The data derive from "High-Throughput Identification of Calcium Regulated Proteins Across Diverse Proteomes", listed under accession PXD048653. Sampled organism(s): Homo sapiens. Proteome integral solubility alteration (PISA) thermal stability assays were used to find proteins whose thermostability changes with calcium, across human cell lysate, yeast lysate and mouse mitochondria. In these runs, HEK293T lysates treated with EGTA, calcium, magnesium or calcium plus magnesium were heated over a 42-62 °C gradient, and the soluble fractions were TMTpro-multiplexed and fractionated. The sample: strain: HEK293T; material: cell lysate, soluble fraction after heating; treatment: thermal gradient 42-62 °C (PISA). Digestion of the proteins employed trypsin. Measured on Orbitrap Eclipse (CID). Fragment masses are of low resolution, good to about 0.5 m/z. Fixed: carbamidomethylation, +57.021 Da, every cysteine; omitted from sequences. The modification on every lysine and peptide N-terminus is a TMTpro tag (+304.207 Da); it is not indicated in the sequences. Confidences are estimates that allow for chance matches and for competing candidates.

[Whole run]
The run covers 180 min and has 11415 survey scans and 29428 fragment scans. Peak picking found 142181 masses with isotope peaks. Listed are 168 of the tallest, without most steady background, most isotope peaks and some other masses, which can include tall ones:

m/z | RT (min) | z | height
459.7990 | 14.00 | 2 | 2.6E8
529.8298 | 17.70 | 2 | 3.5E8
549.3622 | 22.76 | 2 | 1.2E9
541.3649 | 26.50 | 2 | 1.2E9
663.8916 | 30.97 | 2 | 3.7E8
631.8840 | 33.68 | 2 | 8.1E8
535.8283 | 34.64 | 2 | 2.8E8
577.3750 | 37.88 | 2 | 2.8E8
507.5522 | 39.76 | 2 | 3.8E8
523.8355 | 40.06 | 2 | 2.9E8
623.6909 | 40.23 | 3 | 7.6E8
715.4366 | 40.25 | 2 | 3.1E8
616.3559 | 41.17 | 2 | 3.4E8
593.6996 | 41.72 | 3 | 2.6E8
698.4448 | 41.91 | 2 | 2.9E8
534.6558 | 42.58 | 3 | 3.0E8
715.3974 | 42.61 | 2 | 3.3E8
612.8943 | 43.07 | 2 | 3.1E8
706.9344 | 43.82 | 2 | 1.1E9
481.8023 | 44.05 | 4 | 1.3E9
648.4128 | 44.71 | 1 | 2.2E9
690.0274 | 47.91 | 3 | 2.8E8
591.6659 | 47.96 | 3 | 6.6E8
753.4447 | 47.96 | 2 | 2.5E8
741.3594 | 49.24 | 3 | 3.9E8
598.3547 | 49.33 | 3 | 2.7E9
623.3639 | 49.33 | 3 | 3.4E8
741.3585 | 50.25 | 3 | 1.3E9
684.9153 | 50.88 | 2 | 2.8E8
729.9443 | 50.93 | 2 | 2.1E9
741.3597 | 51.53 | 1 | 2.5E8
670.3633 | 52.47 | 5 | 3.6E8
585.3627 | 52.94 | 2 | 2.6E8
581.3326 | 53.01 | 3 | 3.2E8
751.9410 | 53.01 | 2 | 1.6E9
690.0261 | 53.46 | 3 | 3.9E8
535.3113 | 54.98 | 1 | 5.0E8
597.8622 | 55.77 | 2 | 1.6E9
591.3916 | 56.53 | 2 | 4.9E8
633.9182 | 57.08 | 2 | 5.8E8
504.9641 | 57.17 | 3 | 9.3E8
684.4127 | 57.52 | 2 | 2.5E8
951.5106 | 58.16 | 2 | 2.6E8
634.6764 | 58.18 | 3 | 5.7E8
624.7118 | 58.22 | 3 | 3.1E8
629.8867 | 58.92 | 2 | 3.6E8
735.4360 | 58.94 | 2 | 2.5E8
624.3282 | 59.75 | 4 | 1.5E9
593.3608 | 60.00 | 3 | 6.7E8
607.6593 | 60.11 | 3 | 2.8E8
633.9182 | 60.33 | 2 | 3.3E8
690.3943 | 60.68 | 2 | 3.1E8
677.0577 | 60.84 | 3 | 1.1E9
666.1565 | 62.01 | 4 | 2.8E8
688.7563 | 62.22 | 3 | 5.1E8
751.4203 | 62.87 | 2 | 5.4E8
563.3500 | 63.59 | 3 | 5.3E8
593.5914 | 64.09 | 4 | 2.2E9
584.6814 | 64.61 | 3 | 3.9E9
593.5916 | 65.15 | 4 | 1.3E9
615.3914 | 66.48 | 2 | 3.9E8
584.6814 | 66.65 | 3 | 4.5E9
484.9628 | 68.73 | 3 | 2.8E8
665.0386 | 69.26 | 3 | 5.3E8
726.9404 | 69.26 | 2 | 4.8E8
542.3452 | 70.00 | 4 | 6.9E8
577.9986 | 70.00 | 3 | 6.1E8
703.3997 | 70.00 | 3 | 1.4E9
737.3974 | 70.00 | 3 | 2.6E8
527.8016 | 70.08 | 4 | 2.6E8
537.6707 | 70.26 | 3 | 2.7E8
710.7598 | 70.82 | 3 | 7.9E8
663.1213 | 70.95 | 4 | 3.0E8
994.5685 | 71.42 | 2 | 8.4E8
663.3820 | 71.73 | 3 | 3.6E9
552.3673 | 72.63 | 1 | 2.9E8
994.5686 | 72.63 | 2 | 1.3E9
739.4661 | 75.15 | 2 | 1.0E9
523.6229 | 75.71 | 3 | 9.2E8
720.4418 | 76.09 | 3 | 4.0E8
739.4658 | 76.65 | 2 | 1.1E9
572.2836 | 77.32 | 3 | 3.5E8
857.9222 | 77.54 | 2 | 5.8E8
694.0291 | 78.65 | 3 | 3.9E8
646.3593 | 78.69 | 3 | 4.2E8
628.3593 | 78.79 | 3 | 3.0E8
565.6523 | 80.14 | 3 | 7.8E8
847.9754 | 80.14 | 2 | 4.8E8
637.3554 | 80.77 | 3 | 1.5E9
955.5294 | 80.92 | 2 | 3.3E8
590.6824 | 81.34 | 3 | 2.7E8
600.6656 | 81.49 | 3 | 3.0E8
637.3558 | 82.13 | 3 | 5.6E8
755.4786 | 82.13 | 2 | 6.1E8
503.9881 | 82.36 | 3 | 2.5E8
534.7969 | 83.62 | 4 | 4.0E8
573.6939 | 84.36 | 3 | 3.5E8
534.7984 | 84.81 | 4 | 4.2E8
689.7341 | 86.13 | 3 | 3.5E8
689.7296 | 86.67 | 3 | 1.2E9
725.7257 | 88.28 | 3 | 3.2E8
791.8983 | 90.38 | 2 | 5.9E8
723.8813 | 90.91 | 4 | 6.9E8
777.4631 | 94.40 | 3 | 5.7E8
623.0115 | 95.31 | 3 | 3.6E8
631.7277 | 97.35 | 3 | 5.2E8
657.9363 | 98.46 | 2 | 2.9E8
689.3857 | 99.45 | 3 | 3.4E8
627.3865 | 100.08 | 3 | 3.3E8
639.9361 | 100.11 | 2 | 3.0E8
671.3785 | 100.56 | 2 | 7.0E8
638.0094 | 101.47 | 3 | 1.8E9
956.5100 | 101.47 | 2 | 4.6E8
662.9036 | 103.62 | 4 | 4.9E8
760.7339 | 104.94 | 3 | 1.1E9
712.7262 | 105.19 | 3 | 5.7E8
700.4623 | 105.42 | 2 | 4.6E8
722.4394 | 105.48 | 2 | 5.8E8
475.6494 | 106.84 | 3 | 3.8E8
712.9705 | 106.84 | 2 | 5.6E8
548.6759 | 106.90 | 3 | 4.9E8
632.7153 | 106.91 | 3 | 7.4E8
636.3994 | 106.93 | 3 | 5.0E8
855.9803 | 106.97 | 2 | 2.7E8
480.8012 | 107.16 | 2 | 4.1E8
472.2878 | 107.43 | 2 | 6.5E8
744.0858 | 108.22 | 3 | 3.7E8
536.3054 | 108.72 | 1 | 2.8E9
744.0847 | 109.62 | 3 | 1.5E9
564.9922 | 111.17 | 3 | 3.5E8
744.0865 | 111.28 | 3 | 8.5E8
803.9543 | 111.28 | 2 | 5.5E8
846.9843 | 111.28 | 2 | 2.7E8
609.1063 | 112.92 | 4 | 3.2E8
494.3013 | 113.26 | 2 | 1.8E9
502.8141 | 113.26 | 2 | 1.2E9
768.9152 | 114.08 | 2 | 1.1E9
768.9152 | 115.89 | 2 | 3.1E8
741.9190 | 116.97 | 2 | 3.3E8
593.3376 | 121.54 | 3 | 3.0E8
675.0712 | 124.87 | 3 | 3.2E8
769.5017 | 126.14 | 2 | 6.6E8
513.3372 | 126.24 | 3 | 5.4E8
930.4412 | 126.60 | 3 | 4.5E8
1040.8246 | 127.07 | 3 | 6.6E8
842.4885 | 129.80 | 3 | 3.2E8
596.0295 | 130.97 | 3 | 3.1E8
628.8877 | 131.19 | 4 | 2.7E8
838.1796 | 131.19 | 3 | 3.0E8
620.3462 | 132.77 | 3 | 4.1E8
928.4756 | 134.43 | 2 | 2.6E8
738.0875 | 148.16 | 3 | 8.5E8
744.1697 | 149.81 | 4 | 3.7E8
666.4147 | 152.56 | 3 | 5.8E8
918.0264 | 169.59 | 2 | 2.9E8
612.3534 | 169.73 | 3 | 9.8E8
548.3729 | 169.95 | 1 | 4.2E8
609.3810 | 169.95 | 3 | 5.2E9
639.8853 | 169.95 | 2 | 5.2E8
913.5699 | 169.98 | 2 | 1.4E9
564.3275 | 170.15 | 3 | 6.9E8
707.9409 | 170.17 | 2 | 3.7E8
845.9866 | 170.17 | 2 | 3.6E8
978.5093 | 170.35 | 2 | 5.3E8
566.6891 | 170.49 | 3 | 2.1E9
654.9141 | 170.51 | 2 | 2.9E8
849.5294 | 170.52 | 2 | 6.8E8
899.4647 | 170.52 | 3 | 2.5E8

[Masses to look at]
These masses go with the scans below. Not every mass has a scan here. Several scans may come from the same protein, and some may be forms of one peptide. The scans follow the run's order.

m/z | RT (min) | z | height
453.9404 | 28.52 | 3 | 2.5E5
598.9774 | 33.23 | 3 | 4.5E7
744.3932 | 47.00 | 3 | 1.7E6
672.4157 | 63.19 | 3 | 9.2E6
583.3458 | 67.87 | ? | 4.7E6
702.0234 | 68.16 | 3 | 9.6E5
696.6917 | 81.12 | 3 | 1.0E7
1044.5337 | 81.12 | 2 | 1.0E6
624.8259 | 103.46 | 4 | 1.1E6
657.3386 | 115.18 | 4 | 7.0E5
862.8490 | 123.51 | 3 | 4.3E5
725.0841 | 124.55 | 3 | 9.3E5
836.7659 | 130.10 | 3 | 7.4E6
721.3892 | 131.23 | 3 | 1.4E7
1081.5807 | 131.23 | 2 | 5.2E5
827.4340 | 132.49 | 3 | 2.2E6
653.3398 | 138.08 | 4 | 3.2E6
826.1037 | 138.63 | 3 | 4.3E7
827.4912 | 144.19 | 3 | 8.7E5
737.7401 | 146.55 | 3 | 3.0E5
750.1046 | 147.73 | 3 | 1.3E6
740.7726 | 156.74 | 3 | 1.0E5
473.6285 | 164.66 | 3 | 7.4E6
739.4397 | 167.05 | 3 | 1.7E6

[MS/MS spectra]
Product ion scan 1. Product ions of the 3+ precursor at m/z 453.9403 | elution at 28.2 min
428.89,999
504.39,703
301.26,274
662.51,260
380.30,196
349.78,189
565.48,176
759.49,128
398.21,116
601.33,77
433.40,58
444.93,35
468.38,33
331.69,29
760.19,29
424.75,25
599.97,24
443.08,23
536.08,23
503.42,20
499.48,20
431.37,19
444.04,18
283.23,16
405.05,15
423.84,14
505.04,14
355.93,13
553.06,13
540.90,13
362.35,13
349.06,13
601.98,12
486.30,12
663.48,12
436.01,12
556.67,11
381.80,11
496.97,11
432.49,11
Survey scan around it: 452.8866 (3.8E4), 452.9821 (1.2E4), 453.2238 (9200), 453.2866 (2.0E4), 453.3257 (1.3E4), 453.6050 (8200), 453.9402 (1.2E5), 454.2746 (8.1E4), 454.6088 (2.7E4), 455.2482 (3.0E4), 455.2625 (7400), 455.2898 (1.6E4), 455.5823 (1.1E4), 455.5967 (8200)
Peptide matches:
- GAAPPPPPVPR (confidence 99%)
What each peak is: 301.26 [b4^2+], 331.69 [y6^2+], 349.78 [b5^2+], 380.30 [y7^2+], 398.21 [b6^2+], 428.89 [y8^2+], 433.40 [b2], 468.38 [y4], 504.39 [b3], 536.08 [b9-18^2+], 565.48 [y5], 601.33 [b4], 662.51 [y6], 663.48 [y6 M+1], 759.49 [y7]

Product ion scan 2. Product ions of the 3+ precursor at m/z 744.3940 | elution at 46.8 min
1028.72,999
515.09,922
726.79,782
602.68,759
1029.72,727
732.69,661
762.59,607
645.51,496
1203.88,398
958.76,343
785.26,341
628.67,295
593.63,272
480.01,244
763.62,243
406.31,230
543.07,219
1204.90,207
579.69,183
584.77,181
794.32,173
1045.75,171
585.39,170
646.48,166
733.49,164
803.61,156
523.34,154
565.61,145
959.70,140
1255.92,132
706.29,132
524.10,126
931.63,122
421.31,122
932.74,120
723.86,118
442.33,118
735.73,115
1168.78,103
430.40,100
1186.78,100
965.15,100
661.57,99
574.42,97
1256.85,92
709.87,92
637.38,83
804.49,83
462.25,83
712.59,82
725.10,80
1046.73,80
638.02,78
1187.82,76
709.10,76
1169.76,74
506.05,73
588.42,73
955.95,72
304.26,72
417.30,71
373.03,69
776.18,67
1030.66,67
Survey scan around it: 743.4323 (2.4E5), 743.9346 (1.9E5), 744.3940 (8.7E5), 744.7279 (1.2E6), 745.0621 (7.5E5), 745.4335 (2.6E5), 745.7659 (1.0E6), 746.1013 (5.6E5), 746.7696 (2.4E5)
Peptide matches:
- TPASTPVSGTPQASPMIER (confidence 99%)
What each peak is: 304.26 [y2], 406.31 [b1], 417.30 [y3], 506.05 [y9-18^2+], 515.09 [y9^2+], 543.07 [b9-18^2+], 565.61 [y10^2+], 574.42 [b3], 602.68 [b10^2+], 637.38 [y12^2+], 645.51 [y5], 646.48 [y5 M+1], 661.57 [b4], 706.29 [b12-18^2+], 732.69 [y6], 733.49 [y6 M+1], 735.73 [y14^2+], 762.59 [b5], 763.62 [b5 M+1], 785.26 [b14-18^2+], 794.32 [b14^2+], 803.61 [y7], 804.49 [y7 M+1], 931.63 [y8], 958.76 [b7], 959.70 [b7 M+1], 1028.72 [y9], 1029.72 [y9 M+1], 1045.75 [b8], 1046.73 [b8 M+1], 1168.78 [y11-18], 1186.78 [y11], 1187.82 [y11 M+1], 1203.88 [b10], 1204.90 [b10 M+1]

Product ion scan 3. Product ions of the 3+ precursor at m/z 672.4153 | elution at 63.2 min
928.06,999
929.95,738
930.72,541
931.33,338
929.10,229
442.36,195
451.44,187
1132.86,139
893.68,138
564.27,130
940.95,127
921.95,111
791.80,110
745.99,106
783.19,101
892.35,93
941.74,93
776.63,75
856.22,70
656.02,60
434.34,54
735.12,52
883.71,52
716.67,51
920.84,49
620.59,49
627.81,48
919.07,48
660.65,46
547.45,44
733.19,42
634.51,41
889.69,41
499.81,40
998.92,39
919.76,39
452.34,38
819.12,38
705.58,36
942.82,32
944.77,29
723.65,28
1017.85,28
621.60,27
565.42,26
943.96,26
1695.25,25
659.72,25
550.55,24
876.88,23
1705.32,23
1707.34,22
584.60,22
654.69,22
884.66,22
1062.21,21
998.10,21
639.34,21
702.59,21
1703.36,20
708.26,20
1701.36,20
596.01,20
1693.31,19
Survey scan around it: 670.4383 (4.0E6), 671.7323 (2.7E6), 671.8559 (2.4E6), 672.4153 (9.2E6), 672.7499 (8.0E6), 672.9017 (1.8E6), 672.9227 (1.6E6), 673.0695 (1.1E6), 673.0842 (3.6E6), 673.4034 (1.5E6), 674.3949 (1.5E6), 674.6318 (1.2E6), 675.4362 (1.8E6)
Peptide matches:
- ELSAALQDKK (confidence 99%)
What each peak is: 434.34 [b1], 442.36 [y2^2+], 451.44 [y1], 452.34 [y1 M+1], 547.45 [b2], 564.27 [y4^2+], 620.59 [y5^2+], 634.51 [b3], 656.02 [y6^2+], 705.58 [b4], 735.12 [y8^2+], 776.63 [b5], 783.19 [b9^2+], 791.80 [y9^2+], 883.71 [y2], 884.66 [y2 M+1], 889.69 [b6], 1132.86 [b8]

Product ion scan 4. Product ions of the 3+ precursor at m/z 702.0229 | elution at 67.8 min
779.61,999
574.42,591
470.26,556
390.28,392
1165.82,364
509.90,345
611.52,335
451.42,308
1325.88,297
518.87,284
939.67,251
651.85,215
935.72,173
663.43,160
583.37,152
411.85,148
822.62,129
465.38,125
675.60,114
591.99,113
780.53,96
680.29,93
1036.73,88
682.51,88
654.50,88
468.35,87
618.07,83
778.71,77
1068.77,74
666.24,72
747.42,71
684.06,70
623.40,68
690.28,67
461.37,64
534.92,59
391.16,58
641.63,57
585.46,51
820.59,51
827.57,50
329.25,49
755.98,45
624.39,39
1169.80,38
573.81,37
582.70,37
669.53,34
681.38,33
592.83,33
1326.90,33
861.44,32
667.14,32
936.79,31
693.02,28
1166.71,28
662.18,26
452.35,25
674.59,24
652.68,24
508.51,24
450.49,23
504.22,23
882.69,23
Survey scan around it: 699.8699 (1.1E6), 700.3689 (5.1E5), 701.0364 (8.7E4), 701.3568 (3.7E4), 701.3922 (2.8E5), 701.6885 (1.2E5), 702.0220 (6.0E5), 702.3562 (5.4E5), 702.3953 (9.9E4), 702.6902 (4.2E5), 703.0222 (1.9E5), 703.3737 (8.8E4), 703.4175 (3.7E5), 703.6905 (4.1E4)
Peptide matches:
- CPLM(ox)LTECPACK (confidence 99%)
What each peak is: 390.28 [y4^2+], 411.85 [b4^2+], 451.42 [y1], 452.35 [y1 M+1], 465.38 [b1], 509.90 [b6-18^2+], 518.87 [b6^2+], 534.92 [y6^2+], 574.42 [b7-18^2+], 583.37 [b7^2+], 585.46 [y7^2+], 611.52 [y2], 654.50 [b8-18^2+], 663.43 [b8^2+], 675.60 [b3], 682.51 [y3], 779.61 [y4], 780.53 [y4 M+1], 820.59 [y11^2+], 822.62 [b4], 827.57 [b11^2+], 935.72 [b5], 936.79 [b5 M+1], 939.67 [y5], 1036.73 [b6], 1068.77 [y6], 1165.82 [b7], 1166.71 [b7 M+1], 1169.80 [y7], 1325.88 [b8], 1326.90 [b8 M+1]

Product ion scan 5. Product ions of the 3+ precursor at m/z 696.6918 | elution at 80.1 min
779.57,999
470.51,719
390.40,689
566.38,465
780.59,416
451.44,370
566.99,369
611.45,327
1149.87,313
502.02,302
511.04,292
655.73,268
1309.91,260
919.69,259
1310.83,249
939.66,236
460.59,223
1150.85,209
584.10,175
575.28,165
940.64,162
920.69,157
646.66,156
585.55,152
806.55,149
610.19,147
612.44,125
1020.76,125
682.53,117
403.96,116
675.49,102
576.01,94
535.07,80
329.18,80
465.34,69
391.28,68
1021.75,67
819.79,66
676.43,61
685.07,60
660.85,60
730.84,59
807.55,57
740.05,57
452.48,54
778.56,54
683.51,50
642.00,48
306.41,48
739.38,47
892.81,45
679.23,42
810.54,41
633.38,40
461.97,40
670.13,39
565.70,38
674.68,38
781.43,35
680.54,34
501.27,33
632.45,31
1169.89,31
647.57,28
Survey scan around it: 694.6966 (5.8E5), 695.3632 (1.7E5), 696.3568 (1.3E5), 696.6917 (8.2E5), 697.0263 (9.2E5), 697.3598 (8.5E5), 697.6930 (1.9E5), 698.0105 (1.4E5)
Against scan 4, the neutral mass is about 15.99 Da lighter. Recurring here: that scan's y1, y2, y3, y4, y4^2+, y5, y6^2+ and y7^2+. Moved by the same mass, divided by the ion's charge: that scan's b4 to 806.55, b4^2+ to 403.96, b5 to 919.69, b6 to 1020.76, b6^2+ to 511.04.
Peptide matches:
- CPLMLTECPACK (confidence 99%)
What each peak is: 306.41 [y2^2+], 390.40 [y4^2+], 403.96 [b4^2+], 451.44 [y1], 452.48 [y1 M+1], 460.59 [b5^2+], 465.34 [b1], 470.51 [y5^2+], 502.02 [b6-18^2+], 511.04 [b6^2+], 535.07 [y6^2+], 566.38 [b7-18^2+], 575.28 [b7^2+], 585.55 [y7^2+], 611.45 [y2], 612.44 [y2 M+1], 642.00 [y8^2+], 646.66 [b8-18^2+], 655.73 [b8^2+], 675.49 [b3], 682.53 [y3], 683.51 [y3 M+1], 778.56 [a4], 779.57 [y4], 780.59 [y4 M+1], 806.55 [b4], 807.55 [b4 M+1], 810.54 [b11-18^2+], 919.69 [b5], 920.69 [b5 M+1], 939.66 [y5], 940.64 [y5 M+1], 1020.76 [b6], 1021.75 [b6 M+1], 1149.87 [b7], 1150.85 [b7 M+1], 1309.91 [b8], 1310.83 [b8 M+1]

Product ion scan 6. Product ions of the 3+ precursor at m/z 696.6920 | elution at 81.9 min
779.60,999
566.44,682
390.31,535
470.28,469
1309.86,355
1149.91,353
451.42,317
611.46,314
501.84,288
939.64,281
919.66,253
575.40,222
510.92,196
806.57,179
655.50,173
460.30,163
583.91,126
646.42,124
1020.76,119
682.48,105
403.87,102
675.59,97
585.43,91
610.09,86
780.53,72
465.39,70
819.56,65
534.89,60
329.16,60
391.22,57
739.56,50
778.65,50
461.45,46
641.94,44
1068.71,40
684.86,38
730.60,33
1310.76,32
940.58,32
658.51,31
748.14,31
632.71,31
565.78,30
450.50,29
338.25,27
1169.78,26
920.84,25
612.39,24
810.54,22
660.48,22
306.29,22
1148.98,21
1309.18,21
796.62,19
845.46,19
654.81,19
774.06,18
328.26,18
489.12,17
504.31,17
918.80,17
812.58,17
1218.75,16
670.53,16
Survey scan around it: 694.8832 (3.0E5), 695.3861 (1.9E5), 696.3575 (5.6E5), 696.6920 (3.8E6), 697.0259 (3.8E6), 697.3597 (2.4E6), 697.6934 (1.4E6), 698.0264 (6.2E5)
The same precursor as scan 5, but 2 min later. Shared peaks include that scan's y3, y4, y4^2+, y5, y5^2+, y6^2+, y7^2+ and y8^2+.
Peptide matches:
- CPLMLTECPACK (confidence 99%)
What each peak is: 306.29 [y2^2+], 390.31 [y4^2+], 403.87 [b4^2+], 451.42 [y1], 465.39 [b1], 470.28 [y5^2+], 501.84 [b6-18^2+], 510.92 [b6^2+], 534.89 [y6^2+], 566.44 [b7-18^2+], 575.40 [b7^2+], 585.43 [y7^2+], 611.46 [y2], 612.39 [y2 M+1], 641.94 [y8^2+], 646.42 [b8-18^2+], 655.50 [b8^2+], 675.59 [b3], 682.48 [y3], 730.60 [b10-18^2+], 739.56 [b10^2+], 779.60 [y4], 780.53 [y4 M+1], 806.57 [b4], 810.54 [b11-18^2+], 819.56 [b11^2+], 919.66 [b5], 920.84 [b5 M+1], 939.64 [y5], 940.58 [y5 M+1], 1020.76 [b6], 1068.71 [y6], 1149.91 [b7], 1169.78 [y7], 1309.86 [b8], 1310.76 [b8 M+1]

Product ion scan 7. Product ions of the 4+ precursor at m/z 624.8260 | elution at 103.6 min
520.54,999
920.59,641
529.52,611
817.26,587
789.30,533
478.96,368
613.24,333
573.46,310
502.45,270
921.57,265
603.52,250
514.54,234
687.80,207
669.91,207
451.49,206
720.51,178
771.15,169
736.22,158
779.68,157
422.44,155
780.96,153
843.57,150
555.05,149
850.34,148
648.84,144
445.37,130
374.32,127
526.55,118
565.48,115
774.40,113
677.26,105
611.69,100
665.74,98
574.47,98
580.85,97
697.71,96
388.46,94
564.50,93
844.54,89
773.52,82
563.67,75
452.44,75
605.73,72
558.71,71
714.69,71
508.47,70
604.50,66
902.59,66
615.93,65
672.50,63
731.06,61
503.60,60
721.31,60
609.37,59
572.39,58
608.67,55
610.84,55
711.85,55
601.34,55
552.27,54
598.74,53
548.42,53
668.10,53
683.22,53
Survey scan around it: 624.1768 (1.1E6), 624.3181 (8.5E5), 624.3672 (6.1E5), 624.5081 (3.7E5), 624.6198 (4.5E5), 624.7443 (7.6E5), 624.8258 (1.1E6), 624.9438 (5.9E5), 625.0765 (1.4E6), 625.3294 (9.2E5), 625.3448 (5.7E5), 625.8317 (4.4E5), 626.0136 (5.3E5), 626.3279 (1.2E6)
Peptide matches: unidentified

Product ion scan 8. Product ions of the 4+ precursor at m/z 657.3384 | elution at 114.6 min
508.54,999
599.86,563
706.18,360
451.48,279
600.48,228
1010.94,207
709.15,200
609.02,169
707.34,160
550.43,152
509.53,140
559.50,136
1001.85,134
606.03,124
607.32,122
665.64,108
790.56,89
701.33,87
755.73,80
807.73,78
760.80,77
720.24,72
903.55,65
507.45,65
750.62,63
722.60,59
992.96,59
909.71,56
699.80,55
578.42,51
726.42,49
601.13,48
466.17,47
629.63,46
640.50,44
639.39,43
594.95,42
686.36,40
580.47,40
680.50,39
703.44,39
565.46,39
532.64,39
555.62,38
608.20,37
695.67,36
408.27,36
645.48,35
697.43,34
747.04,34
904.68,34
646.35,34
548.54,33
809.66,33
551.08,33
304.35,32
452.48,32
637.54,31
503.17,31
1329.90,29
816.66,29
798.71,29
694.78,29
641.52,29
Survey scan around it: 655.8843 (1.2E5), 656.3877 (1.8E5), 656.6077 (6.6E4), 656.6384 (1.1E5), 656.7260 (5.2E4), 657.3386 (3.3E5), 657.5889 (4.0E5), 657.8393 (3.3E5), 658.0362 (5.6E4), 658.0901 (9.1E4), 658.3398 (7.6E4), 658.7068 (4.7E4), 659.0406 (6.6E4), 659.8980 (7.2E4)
Peptide matches:
- SFM(ox)ESGGTVLSTNWSDVGK (confidence 99%)
What each peak is: 451.48 [y1], 452.48 [y1 M+1], 508.54 [y2], 509.53 [y2 M+1], 559.50 [b8^2+], 599.86 [b9-18^2+], 606.03 [y8^2+], 607.32 [y3], 608.20 [y3 M+1], 609.02 [b9^2+], 665.64 [b10^2+], 686.36 [b3], 706.18 [y10^2+], 709.15 [b11^2+], 722.60 [y4], 755.73 [y11^2+], 809.66 [y5], 816.66 [b13^2+], 909.71 [b14^2+], 1001.85 [b16-18^2+], 1010.94 [b16^2+], 1329.90 [b10]

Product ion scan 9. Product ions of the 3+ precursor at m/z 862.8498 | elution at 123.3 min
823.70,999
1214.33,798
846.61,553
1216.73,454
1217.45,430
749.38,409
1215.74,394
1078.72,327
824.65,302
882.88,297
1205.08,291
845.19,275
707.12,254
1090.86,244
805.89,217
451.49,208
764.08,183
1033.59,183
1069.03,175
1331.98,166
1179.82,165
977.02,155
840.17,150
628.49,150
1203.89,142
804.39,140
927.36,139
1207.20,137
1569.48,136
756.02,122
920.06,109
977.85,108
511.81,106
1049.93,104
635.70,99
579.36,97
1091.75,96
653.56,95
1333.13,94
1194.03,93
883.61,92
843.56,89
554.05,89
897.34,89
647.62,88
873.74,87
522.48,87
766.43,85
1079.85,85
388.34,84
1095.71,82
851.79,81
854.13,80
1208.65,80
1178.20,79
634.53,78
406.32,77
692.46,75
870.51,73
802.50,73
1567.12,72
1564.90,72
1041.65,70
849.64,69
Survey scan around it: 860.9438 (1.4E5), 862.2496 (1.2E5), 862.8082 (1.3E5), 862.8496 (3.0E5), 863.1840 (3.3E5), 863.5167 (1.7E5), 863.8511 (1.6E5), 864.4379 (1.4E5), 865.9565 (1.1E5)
Peptide matches:
- TVEDDLLLQKPFQK (confidence 99%)
What each peak is: 406.32 [b1], 451.49 [y1], 579.36 [y2], 634.53 [b3], 692.46 [y6^2+], 749.38 [y7^2+], 805.89 [y8^2+], 823.70 [y4], 824.65 [y4 M+1], 846.61 [b5-18], 873.74 [b10-18^2+], 882.88 [b10^2+], 920.06 [y10^2+], 1041.65 [y12^2+], 1069.03 [b13^2+], 1090.86 [b7], 1091.75 [b7 M+1], 1203.89 [b8], 1331.98 [b9], 1333.13 [b9 M+1]

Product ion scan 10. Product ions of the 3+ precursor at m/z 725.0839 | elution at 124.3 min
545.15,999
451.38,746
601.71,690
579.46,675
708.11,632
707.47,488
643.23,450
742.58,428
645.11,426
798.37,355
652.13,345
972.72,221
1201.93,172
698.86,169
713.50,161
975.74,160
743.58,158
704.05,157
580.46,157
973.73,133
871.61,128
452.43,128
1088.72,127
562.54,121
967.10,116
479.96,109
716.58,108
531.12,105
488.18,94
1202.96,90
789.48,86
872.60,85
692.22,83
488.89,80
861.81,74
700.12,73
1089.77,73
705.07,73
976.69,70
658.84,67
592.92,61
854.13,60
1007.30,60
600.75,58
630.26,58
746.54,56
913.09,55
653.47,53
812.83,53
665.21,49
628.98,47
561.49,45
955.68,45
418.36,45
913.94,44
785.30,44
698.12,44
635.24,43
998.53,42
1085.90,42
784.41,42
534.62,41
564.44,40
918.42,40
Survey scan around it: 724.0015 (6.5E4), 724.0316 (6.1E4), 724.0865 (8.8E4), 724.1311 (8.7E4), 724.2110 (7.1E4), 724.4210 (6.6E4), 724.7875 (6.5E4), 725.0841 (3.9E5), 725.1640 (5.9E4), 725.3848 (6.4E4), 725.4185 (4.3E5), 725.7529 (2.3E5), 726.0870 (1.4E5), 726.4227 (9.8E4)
Peptide matches:
- IINTDNLLTEYQK (confidence 99%)
What each peak is: 418.36 [b1], 451.38 [y1], 452.43 [y1 M+1], 545.15 [b7^2+], 561.49 [y2-18], 562.54 [y2-17], 579.46 [y2], 580.46 [y2 M+1], 601.71 [b8^2+], 643.23 [b9-18^2+], 652.13 [b9^2+], 707.47 [b10-18^2+], 716.58 [b10^2+], 742.58 [y3], 743.58 [y3 M+1], 746.54 [b4], 798.37 [b11^2+], 871.61 [y4], 872.60 [y4 M+1], 955.68 [y5-17], 972.72 [y5], 973.73 [y5 M+1], 975.74 [b6], 976.69 [b6 M+1], 1088.72 [b7], 1089.77 [b7 M+1], 1201.93 [b8], 1202.96 [b8 M+1]

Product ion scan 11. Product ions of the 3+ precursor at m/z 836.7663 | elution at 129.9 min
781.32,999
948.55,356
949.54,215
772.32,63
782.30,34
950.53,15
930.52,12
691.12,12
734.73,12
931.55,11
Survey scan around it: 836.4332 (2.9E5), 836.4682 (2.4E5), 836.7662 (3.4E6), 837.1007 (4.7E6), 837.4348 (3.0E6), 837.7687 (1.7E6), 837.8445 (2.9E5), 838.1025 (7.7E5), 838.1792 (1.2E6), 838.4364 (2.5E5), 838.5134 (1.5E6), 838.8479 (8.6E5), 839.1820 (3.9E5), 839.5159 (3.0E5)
Peptide matches:
- IMYDLTSKPPGTTEW(diox)E (confidence 35%)
What each peak is: 781.32 [b8^2+], 948.55 [y8], 949.54 [y8 M+1]

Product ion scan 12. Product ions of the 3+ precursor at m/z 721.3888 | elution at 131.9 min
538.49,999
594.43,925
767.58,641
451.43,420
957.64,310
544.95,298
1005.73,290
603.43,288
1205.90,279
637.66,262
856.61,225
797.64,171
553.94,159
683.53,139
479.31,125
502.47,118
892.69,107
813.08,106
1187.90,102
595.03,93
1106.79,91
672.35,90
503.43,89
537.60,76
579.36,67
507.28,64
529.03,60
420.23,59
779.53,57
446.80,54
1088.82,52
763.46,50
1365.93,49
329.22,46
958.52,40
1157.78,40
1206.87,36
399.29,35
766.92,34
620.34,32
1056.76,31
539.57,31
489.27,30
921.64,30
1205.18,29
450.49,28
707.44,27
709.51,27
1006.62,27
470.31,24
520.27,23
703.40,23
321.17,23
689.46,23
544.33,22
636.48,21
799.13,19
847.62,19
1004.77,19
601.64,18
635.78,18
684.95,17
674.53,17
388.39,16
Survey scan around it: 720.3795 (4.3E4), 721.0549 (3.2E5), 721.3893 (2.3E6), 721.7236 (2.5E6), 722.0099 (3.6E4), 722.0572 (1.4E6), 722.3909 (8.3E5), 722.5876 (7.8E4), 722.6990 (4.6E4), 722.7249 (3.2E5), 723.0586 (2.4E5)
Peptide matches:
- EVMDLITVCCVSK (confidence 99%)
What each peak is: 451.43 [y1], 479.31 [y5^2+], 529.03 [y6^2+], 538.49 [y2], 539.57 [y2 M+1], 544.95 [b7-18^2+], 553.94 [b7^2+], 594.43 [b8-18^2+], 603.43 [b8^2+], 637.66 [y3], 683.53 [b9^2+ or y9-18^2+], 763.46 [b10^2+], 779.53 [b4], 797.64 [y4], 813.08 [b11^2+], 892.69 [b5], 957.64 [y5], 958.52 [y5 M+1], 1005.73 [b6], 1006.62 [b6 M+1], 1056.76 [y6], 1088.82 [b7-18], 1106.79 [b7], 1157.78 [y7], 1187.90 [b8-18], 1205.90 [b8], 1206.87 [b8 M+1]

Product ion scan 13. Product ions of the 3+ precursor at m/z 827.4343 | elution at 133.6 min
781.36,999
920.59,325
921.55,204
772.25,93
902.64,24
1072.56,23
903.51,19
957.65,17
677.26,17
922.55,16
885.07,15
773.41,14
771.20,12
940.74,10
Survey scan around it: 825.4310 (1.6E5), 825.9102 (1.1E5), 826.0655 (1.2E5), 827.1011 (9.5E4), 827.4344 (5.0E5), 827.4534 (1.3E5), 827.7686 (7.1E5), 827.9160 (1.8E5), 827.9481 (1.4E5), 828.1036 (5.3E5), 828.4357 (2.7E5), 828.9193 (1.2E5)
Peptide matches:
- IMYDLTSKPPGTTEW(kyn)E (confidence 35%)
What each peak is: 772.25 [b8-18^2+], 781.36 [b8^2+], 920.59 [y8], 921.55 [y8 M+1], 1072.56 [b14^2+]

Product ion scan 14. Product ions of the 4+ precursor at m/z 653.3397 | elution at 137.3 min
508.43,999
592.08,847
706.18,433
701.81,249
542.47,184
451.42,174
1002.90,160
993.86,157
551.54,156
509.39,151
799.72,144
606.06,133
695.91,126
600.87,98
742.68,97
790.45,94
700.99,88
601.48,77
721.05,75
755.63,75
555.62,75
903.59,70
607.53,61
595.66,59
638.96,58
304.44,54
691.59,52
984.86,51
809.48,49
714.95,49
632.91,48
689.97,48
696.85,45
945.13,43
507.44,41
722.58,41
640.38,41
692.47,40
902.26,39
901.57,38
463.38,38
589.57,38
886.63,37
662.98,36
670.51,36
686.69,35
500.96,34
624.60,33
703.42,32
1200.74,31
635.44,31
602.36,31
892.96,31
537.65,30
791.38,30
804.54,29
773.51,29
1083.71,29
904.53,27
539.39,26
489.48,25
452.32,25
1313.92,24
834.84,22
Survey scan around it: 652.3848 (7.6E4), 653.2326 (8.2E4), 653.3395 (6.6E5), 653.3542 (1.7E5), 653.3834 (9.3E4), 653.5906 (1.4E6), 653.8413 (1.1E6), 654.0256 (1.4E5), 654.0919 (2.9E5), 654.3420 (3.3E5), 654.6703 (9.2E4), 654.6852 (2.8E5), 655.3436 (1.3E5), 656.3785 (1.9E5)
Relative to scan 8, this peptide measures about 15.99 Da lighter. Shared peaks include scan 8's y1, y2, y3, y4, y5, y8^2+, y10^2+ and y11^2+. Moved by the same mass, divided by the ion's charge: scan 8's b3 to 670.51, b8^2+ to 551.54, b9^2+ to 600.87, b10 to 1313.92, b11^2+ to 700.99.
Peptide matches:
- SFMESGGTVLSTNWSDVGK (confidence 99%)
What each peak is: 451.42 [y1], 452.32 [y1 M+1], 508.43 [y2], 509.39 [y2 M+1], 539.39 [b2], 551.54 [b8^2+], 589.57 [y3-18], 592.08 [b9-18^2+], 600.87 [b9^2+], 606.06 [y8^2+], 607.53 [y3], 670.51 [b3], 700.99 [b11^2+], 706.18 [y10^2+], 722.58 [y4], 742.68 [b12-18^2+], 755.63 [y11^2+], 799.72 [b13-18^2+ or b4], 809.48 [y5], 834.84 [y13^2+], 886.63 [b5], 901.57 [b14^2+], 945.13 [b15^2+], 993.86 [b16-18^2+], 1002.90 [b16^2+], 1200.74 [b9], 1313.92 [b10]

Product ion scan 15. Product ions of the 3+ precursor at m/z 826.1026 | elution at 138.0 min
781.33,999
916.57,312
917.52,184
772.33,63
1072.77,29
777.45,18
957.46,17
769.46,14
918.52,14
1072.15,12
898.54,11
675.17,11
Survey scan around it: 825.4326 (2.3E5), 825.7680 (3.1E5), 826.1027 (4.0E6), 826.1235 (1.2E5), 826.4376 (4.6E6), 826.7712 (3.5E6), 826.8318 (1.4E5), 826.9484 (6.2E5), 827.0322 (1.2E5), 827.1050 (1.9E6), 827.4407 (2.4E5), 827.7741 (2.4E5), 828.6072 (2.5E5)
Peptide matches:
- IMYDLTSKPPGTTEWE (confidence 90%)
What each peak is: 781.33 [b8^2+], 916.57 [y8], 917.52 [y8 M+1]

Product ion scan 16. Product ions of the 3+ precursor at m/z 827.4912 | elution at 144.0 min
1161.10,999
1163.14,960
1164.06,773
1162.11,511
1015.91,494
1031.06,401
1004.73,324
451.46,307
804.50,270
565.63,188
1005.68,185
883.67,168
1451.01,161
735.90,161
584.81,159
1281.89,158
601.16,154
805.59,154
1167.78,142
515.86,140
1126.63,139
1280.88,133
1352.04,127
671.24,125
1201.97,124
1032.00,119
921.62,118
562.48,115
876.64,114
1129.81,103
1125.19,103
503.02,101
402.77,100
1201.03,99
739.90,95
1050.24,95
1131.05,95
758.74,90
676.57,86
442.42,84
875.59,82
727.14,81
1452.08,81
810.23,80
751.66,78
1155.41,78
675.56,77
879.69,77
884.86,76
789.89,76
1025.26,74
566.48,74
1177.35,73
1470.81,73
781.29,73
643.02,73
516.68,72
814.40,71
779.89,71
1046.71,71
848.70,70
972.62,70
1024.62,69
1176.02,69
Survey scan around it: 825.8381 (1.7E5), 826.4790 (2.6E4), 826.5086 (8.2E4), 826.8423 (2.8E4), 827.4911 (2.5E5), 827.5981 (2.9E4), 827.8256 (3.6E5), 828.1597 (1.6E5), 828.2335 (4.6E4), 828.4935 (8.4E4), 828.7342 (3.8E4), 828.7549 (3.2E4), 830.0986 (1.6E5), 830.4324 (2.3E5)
Peptide matches:
- QELEAEYLAVFKK (confidence 99%)
What each peak is: 442.42 [y2^2+], 451.46 [y1], 503.02 [b6^2+], 562.48 [b2], 565.63 [y4^2+], 601.16 [y5^2+], 675.56 [b3], 676.57 [b9^2+], 804.50 [b4], 805.59 [b4 M+1], 875.59 [b5], 883.67 [y2], 884.86 [y2 M+1], 1004.73 [b6], 1005.68 [b6 M+1], 1015.91 [b12^2+], 1024.62 [y12^2+], 1031.06 [y3], 1032.00 [y3 M+1], 1129.81 [y4], 1167.78 [b7], 1201.03 [y5], 1280.88 [b8], 1352.04 [b9], 1451.01 [b10], 1452.08 [b10 M+1]

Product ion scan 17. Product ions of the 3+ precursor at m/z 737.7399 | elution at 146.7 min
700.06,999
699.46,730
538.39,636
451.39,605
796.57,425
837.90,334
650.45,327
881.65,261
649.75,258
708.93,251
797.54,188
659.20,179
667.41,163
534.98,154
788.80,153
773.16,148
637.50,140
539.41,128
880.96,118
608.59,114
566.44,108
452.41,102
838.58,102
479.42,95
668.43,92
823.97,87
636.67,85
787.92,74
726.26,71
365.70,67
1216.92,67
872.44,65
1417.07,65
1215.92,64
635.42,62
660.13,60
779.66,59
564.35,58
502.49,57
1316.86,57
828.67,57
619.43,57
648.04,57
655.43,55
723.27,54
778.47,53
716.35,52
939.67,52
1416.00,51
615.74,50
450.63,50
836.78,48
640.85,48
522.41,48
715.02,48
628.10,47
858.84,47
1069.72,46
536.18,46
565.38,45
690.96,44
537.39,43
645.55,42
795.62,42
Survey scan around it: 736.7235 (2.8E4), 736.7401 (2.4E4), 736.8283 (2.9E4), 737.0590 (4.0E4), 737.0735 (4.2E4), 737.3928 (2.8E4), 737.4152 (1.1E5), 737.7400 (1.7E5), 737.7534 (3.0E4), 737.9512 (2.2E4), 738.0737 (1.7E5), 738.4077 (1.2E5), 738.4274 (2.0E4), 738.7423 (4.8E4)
Peptide matches:
- LFSSVTFETVEESK (confidence 99%)
What each peak is: 451.39 [y1], 452.41 [y1 M+1], 534.98 [b7-18^2+], 538.39 [y2], 539.41 [y2 M+1], 608.59 [b8^2+], 636.67 [y8^2+], 659.20 [b9^2+], 667.41 [y3], 668.43 [y3 M+1], 699.46 [b10-18^2+], 773.16 [b11^2+], 778.47 [y4-18], 796.57 [y4], 797.54 [y4 M+1], 823.97 [y12^2+], 828.67 [b12-18^2+], 837.90 [b12^2+], 838.58 [b5], 880.96 [b13^2+], 939.67 [b6], 1316.86 [b9]

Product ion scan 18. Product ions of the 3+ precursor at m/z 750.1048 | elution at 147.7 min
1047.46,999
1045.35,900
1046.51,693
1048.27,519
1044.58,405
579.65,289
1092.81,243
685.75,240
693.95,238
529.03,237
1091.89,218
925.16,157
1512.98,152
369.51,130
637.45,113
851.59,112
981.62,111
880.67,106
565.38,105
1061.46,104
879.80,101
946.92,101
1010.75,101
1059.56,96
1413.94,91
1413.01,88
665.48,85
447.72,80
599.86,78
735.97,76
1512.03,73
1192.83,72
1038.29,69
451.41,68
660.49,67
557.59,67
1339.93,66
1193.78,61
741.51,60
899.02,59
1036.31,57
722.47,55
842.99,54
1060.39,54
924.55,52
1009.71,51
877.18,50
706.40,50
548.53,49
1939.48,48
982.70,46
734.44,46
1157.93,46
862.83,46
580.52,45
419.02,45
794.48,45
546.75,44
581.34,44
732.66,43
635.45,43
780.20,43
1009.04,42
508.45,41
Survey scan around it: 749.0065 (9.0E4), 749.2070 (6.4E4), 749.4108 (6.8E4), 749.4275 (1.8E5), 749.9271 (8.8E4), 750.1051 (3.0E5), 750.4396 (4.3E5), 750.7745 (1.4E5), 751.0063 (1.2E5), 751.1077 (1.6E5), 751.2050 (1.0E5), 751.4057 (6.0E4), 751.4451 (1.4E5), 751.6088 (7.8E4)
Peptide matches:
- KVGYTPDW(diox)IFLLR (confidence 90%)
What each peak is: 369.51 [b1^2+], 419.02 [b2^2+], 529.03 [b4^2+], 548.53 [y4], 579.65 [b5^2+], 685.75 [b7^2+], 794.48 [b8^2+], 879.80 [y6], 924.55 [b10^2+], 1157.93 [b5], 1192.83 [y9], 1193.78 [y9 M+1], 1413.01 [y11], 1413.94 [y11 M+1], 1512.03 [y12]

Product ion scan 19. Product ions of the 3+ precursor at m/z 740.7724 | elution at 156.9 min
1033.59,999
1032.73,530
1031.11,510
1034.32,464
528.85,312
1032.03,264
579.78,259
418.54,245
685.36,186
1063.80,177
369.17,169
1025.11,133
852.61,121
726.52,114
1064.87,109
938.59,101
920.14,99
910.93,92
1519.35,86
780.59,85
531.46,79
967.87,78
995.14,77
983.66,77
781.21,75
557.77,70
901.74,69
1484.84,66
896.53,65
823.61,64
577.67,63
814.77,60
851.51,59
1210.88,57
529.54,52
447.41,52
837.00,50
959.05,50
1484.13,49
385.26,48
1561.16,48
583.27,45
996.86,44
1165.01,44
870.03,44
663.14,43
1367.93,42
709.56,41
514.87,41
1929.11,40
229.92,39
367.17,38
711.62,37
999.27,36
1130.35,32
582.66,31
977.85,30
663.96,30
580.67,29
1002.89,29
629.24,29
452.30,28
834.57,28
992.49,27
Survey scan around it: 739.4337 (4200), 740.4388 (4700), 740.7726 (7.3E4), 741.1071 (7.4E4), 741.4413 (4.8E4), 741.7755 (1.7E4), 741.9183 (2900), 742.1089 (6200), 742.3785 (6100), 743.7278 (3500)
Relative to scan 18, this peptide measures about 28.00 Da lighter. Recurring here: that scan's b1^2+, b4^2+, b5^2+ and b7^2+. Shifted by that mass, divided by the ion's charge: that scan's b8^2+ to 780.59, b10^2+ to 910.93, y6 to 851.51.
Peptide matches:
- KVGYTPDW(kyn)IFLLR (confidence 90%)
What each peak is: 369.17 [b1^2+], 447.41 [b3^2+], 528.85 [b4^2+], 531.46 [y4-17], 579.78 [b5^2+], 685.36 [b7^2+], 709.56 [a1], 780.59 [b8^2+], 834.57 [y6-17], 837.00 [b9^2+], 851.51 [y6], 901.74 [b10-18^2+], 910.93 [b10^2+], 1063.80 [y8], 1064.87 [y8 M+1]

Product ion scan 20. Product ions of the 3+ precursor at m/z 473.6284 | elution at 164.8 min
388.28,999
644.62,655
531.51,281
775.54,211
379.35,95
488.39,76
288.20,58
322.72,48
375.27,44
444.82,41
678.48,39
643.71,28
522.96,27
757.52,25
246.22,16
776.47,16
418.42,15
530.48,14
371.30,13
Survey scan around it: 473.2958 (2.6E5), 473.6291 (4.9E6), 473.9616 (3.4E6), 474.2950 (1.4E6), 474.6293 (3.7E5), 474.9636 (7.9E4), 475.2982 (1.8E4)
Peptide matches:
- LLLPW(kyn)LEAR (confidence 90%)
What each peak is: 246.22 [y2], 375.27 [y3], 379.35 [y6-18^2+], 388.28 [y6^2+], 418.42 [b1], 444.82 [y7^2+], 488.39 [y4], 522.96 [b6^2+], 531.51 [b2], 644.62 [b3], 678.48 [y5], 757.52 [y6-18], 775.54 [y6], 776.47 [y6 M+1]

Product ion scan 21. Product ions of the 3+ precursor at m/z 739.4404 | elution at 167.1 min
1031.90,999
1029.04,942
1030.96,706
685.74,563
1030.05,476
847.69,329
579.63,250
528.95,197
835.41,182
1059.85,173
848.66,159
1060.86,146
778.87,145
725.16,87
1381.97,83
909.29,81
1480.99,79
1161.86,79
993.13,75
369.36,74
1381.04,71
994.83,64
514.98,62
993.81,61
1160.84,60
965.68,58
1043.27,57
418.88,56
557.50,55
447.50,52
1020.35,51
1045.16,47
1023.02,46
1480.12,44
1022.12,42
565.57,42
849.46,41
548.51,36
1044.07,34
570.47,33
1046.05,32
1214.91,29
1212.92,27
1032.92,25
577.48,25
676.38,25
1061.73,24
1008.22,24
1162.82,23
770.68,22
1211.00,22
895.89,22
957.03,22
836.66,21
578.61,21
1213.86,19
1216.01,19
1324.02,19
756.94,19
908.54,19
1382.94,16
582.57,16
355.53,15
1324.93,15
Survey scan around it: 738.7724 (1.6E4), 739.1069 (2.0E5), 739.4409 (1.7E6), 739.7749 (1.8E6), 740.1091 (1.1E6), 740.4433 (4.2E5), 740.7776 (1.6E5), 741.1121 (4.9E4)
Against scan 19, the neutral mass is about 4.00 Da lighter. Shared peaks include scan 19's b3^2+, b4^2+, b5^2+ and b7^2+. Moved by the same mass, divided by the ion's charge: scan 19's b8^2+ to 778.87, b9^2+ to 835.41, y6 to 847.69, y8 to 1059.85.
Peptide matches:
- KVGYTPDWIFLLR (confidence 99%)
What each peak is: 447.50 [b3^2+], 528.95 [b4^2+], 548.51 [y4], 579.63 [b5^2+], 685.74 [b7^2+], 778.87 [b8^2+], 835.41 [b9^2+], 847.69 [y6], 848.66 [y6 M+1], 1059.85 [y8], 1060.86 [y8 M+1], 1160.84 [y9], 1324.02 [y10], 1324.93 [y10 M+1], 1381.04 [y11], 1480.12 [y12]

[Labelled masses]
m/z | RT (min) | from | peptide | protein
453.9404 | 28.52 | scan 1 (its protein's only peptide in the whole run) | GAAPPPPPVPR | KHDRBS1 (rests on one peptide)
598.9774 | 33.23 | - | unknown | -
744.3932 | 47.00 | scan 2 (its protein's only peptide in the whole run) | TPASTPVSGTPQASPMIER | BAIAP2L1 (rests on one peptide)
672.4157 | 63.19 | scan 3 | ELSAALQDKK | NUMA1
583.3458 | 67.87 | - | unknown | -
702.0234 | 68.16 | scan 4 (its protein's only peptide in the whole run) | CPLM(ox)LTECPACK | TRAF2 (rests on one peptide)
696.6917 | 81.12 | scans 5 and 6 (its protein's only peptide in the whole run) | CPLMLTECPACK | TRAF2 (rests on one peptide)
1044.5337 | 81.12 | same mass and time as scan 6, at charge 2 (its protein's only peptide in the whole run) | CPLMLTECPACK | TRAF2 (rests on one peptide)
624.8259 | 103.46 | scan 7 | unknown | -
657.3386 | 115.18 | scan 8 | SFM(ox)ESGGTVLSTNWSDVGK | SUGT1
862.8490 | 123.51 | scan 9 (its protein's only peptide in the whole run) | TVEDDLLLQKPFQK | FRA10AC1 (rests on one peptide)
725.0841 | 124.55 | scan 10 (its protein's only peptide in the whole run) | IINTDNLLTEYQK | ICE1 (rests on one peptide)
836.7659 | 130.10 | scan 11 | IMYDLTSKPPGTTEW(diox)E (only a guess) | GMPS, if the peptide is right
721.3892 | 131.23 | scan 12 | EVMDLITVCCVSK | XPO5
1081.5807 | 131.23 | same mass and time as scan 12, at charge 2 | EVMDLITVCCVSK | XPO5
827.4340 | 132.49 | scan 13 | IMYDLTSKPPGTTEW(kyn)E (only a guess) | GMPS, if the peptide is right
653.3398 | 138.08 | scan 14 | SFMESGGTVLSTNWSDVGK | SUGT1
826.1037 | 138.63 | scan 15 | IMYDLTSKPPGTTEWE | GMPS
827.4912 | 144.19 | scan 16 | QELEAEYLAVFKK | SNX5
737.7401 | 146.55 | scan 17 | LFSSVTFETVEESK | XPO5
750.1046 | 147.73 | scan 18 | KVGYTPDW(diox)IFLLR | CLTC (or a close relative)
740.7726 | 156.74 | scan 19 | KVGYTPDW(kyn)IFLLR | CLTC (or a close relative)
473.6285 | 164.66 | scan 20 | LLLPW(kyn)LEAR | CLTC
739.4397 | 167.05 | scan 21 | KVGYTPDWIFLLR | CLTC (or a close relative)

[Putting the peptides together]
- Scans 12 and 17: 2 peptides of Exportin-5 (XPO5, Q9HAV4). These scans cover residues 577-590 and 968-980 of its 1204 residues.
- Scans 18, 19, 20 and 21: 2 peptides of Clathrin heavy chain 1 (CLTC, Q00610). These scans cover residues 507-519 and 857-865 of its 1675 residues. 1 of the peptides could also come from a close relative.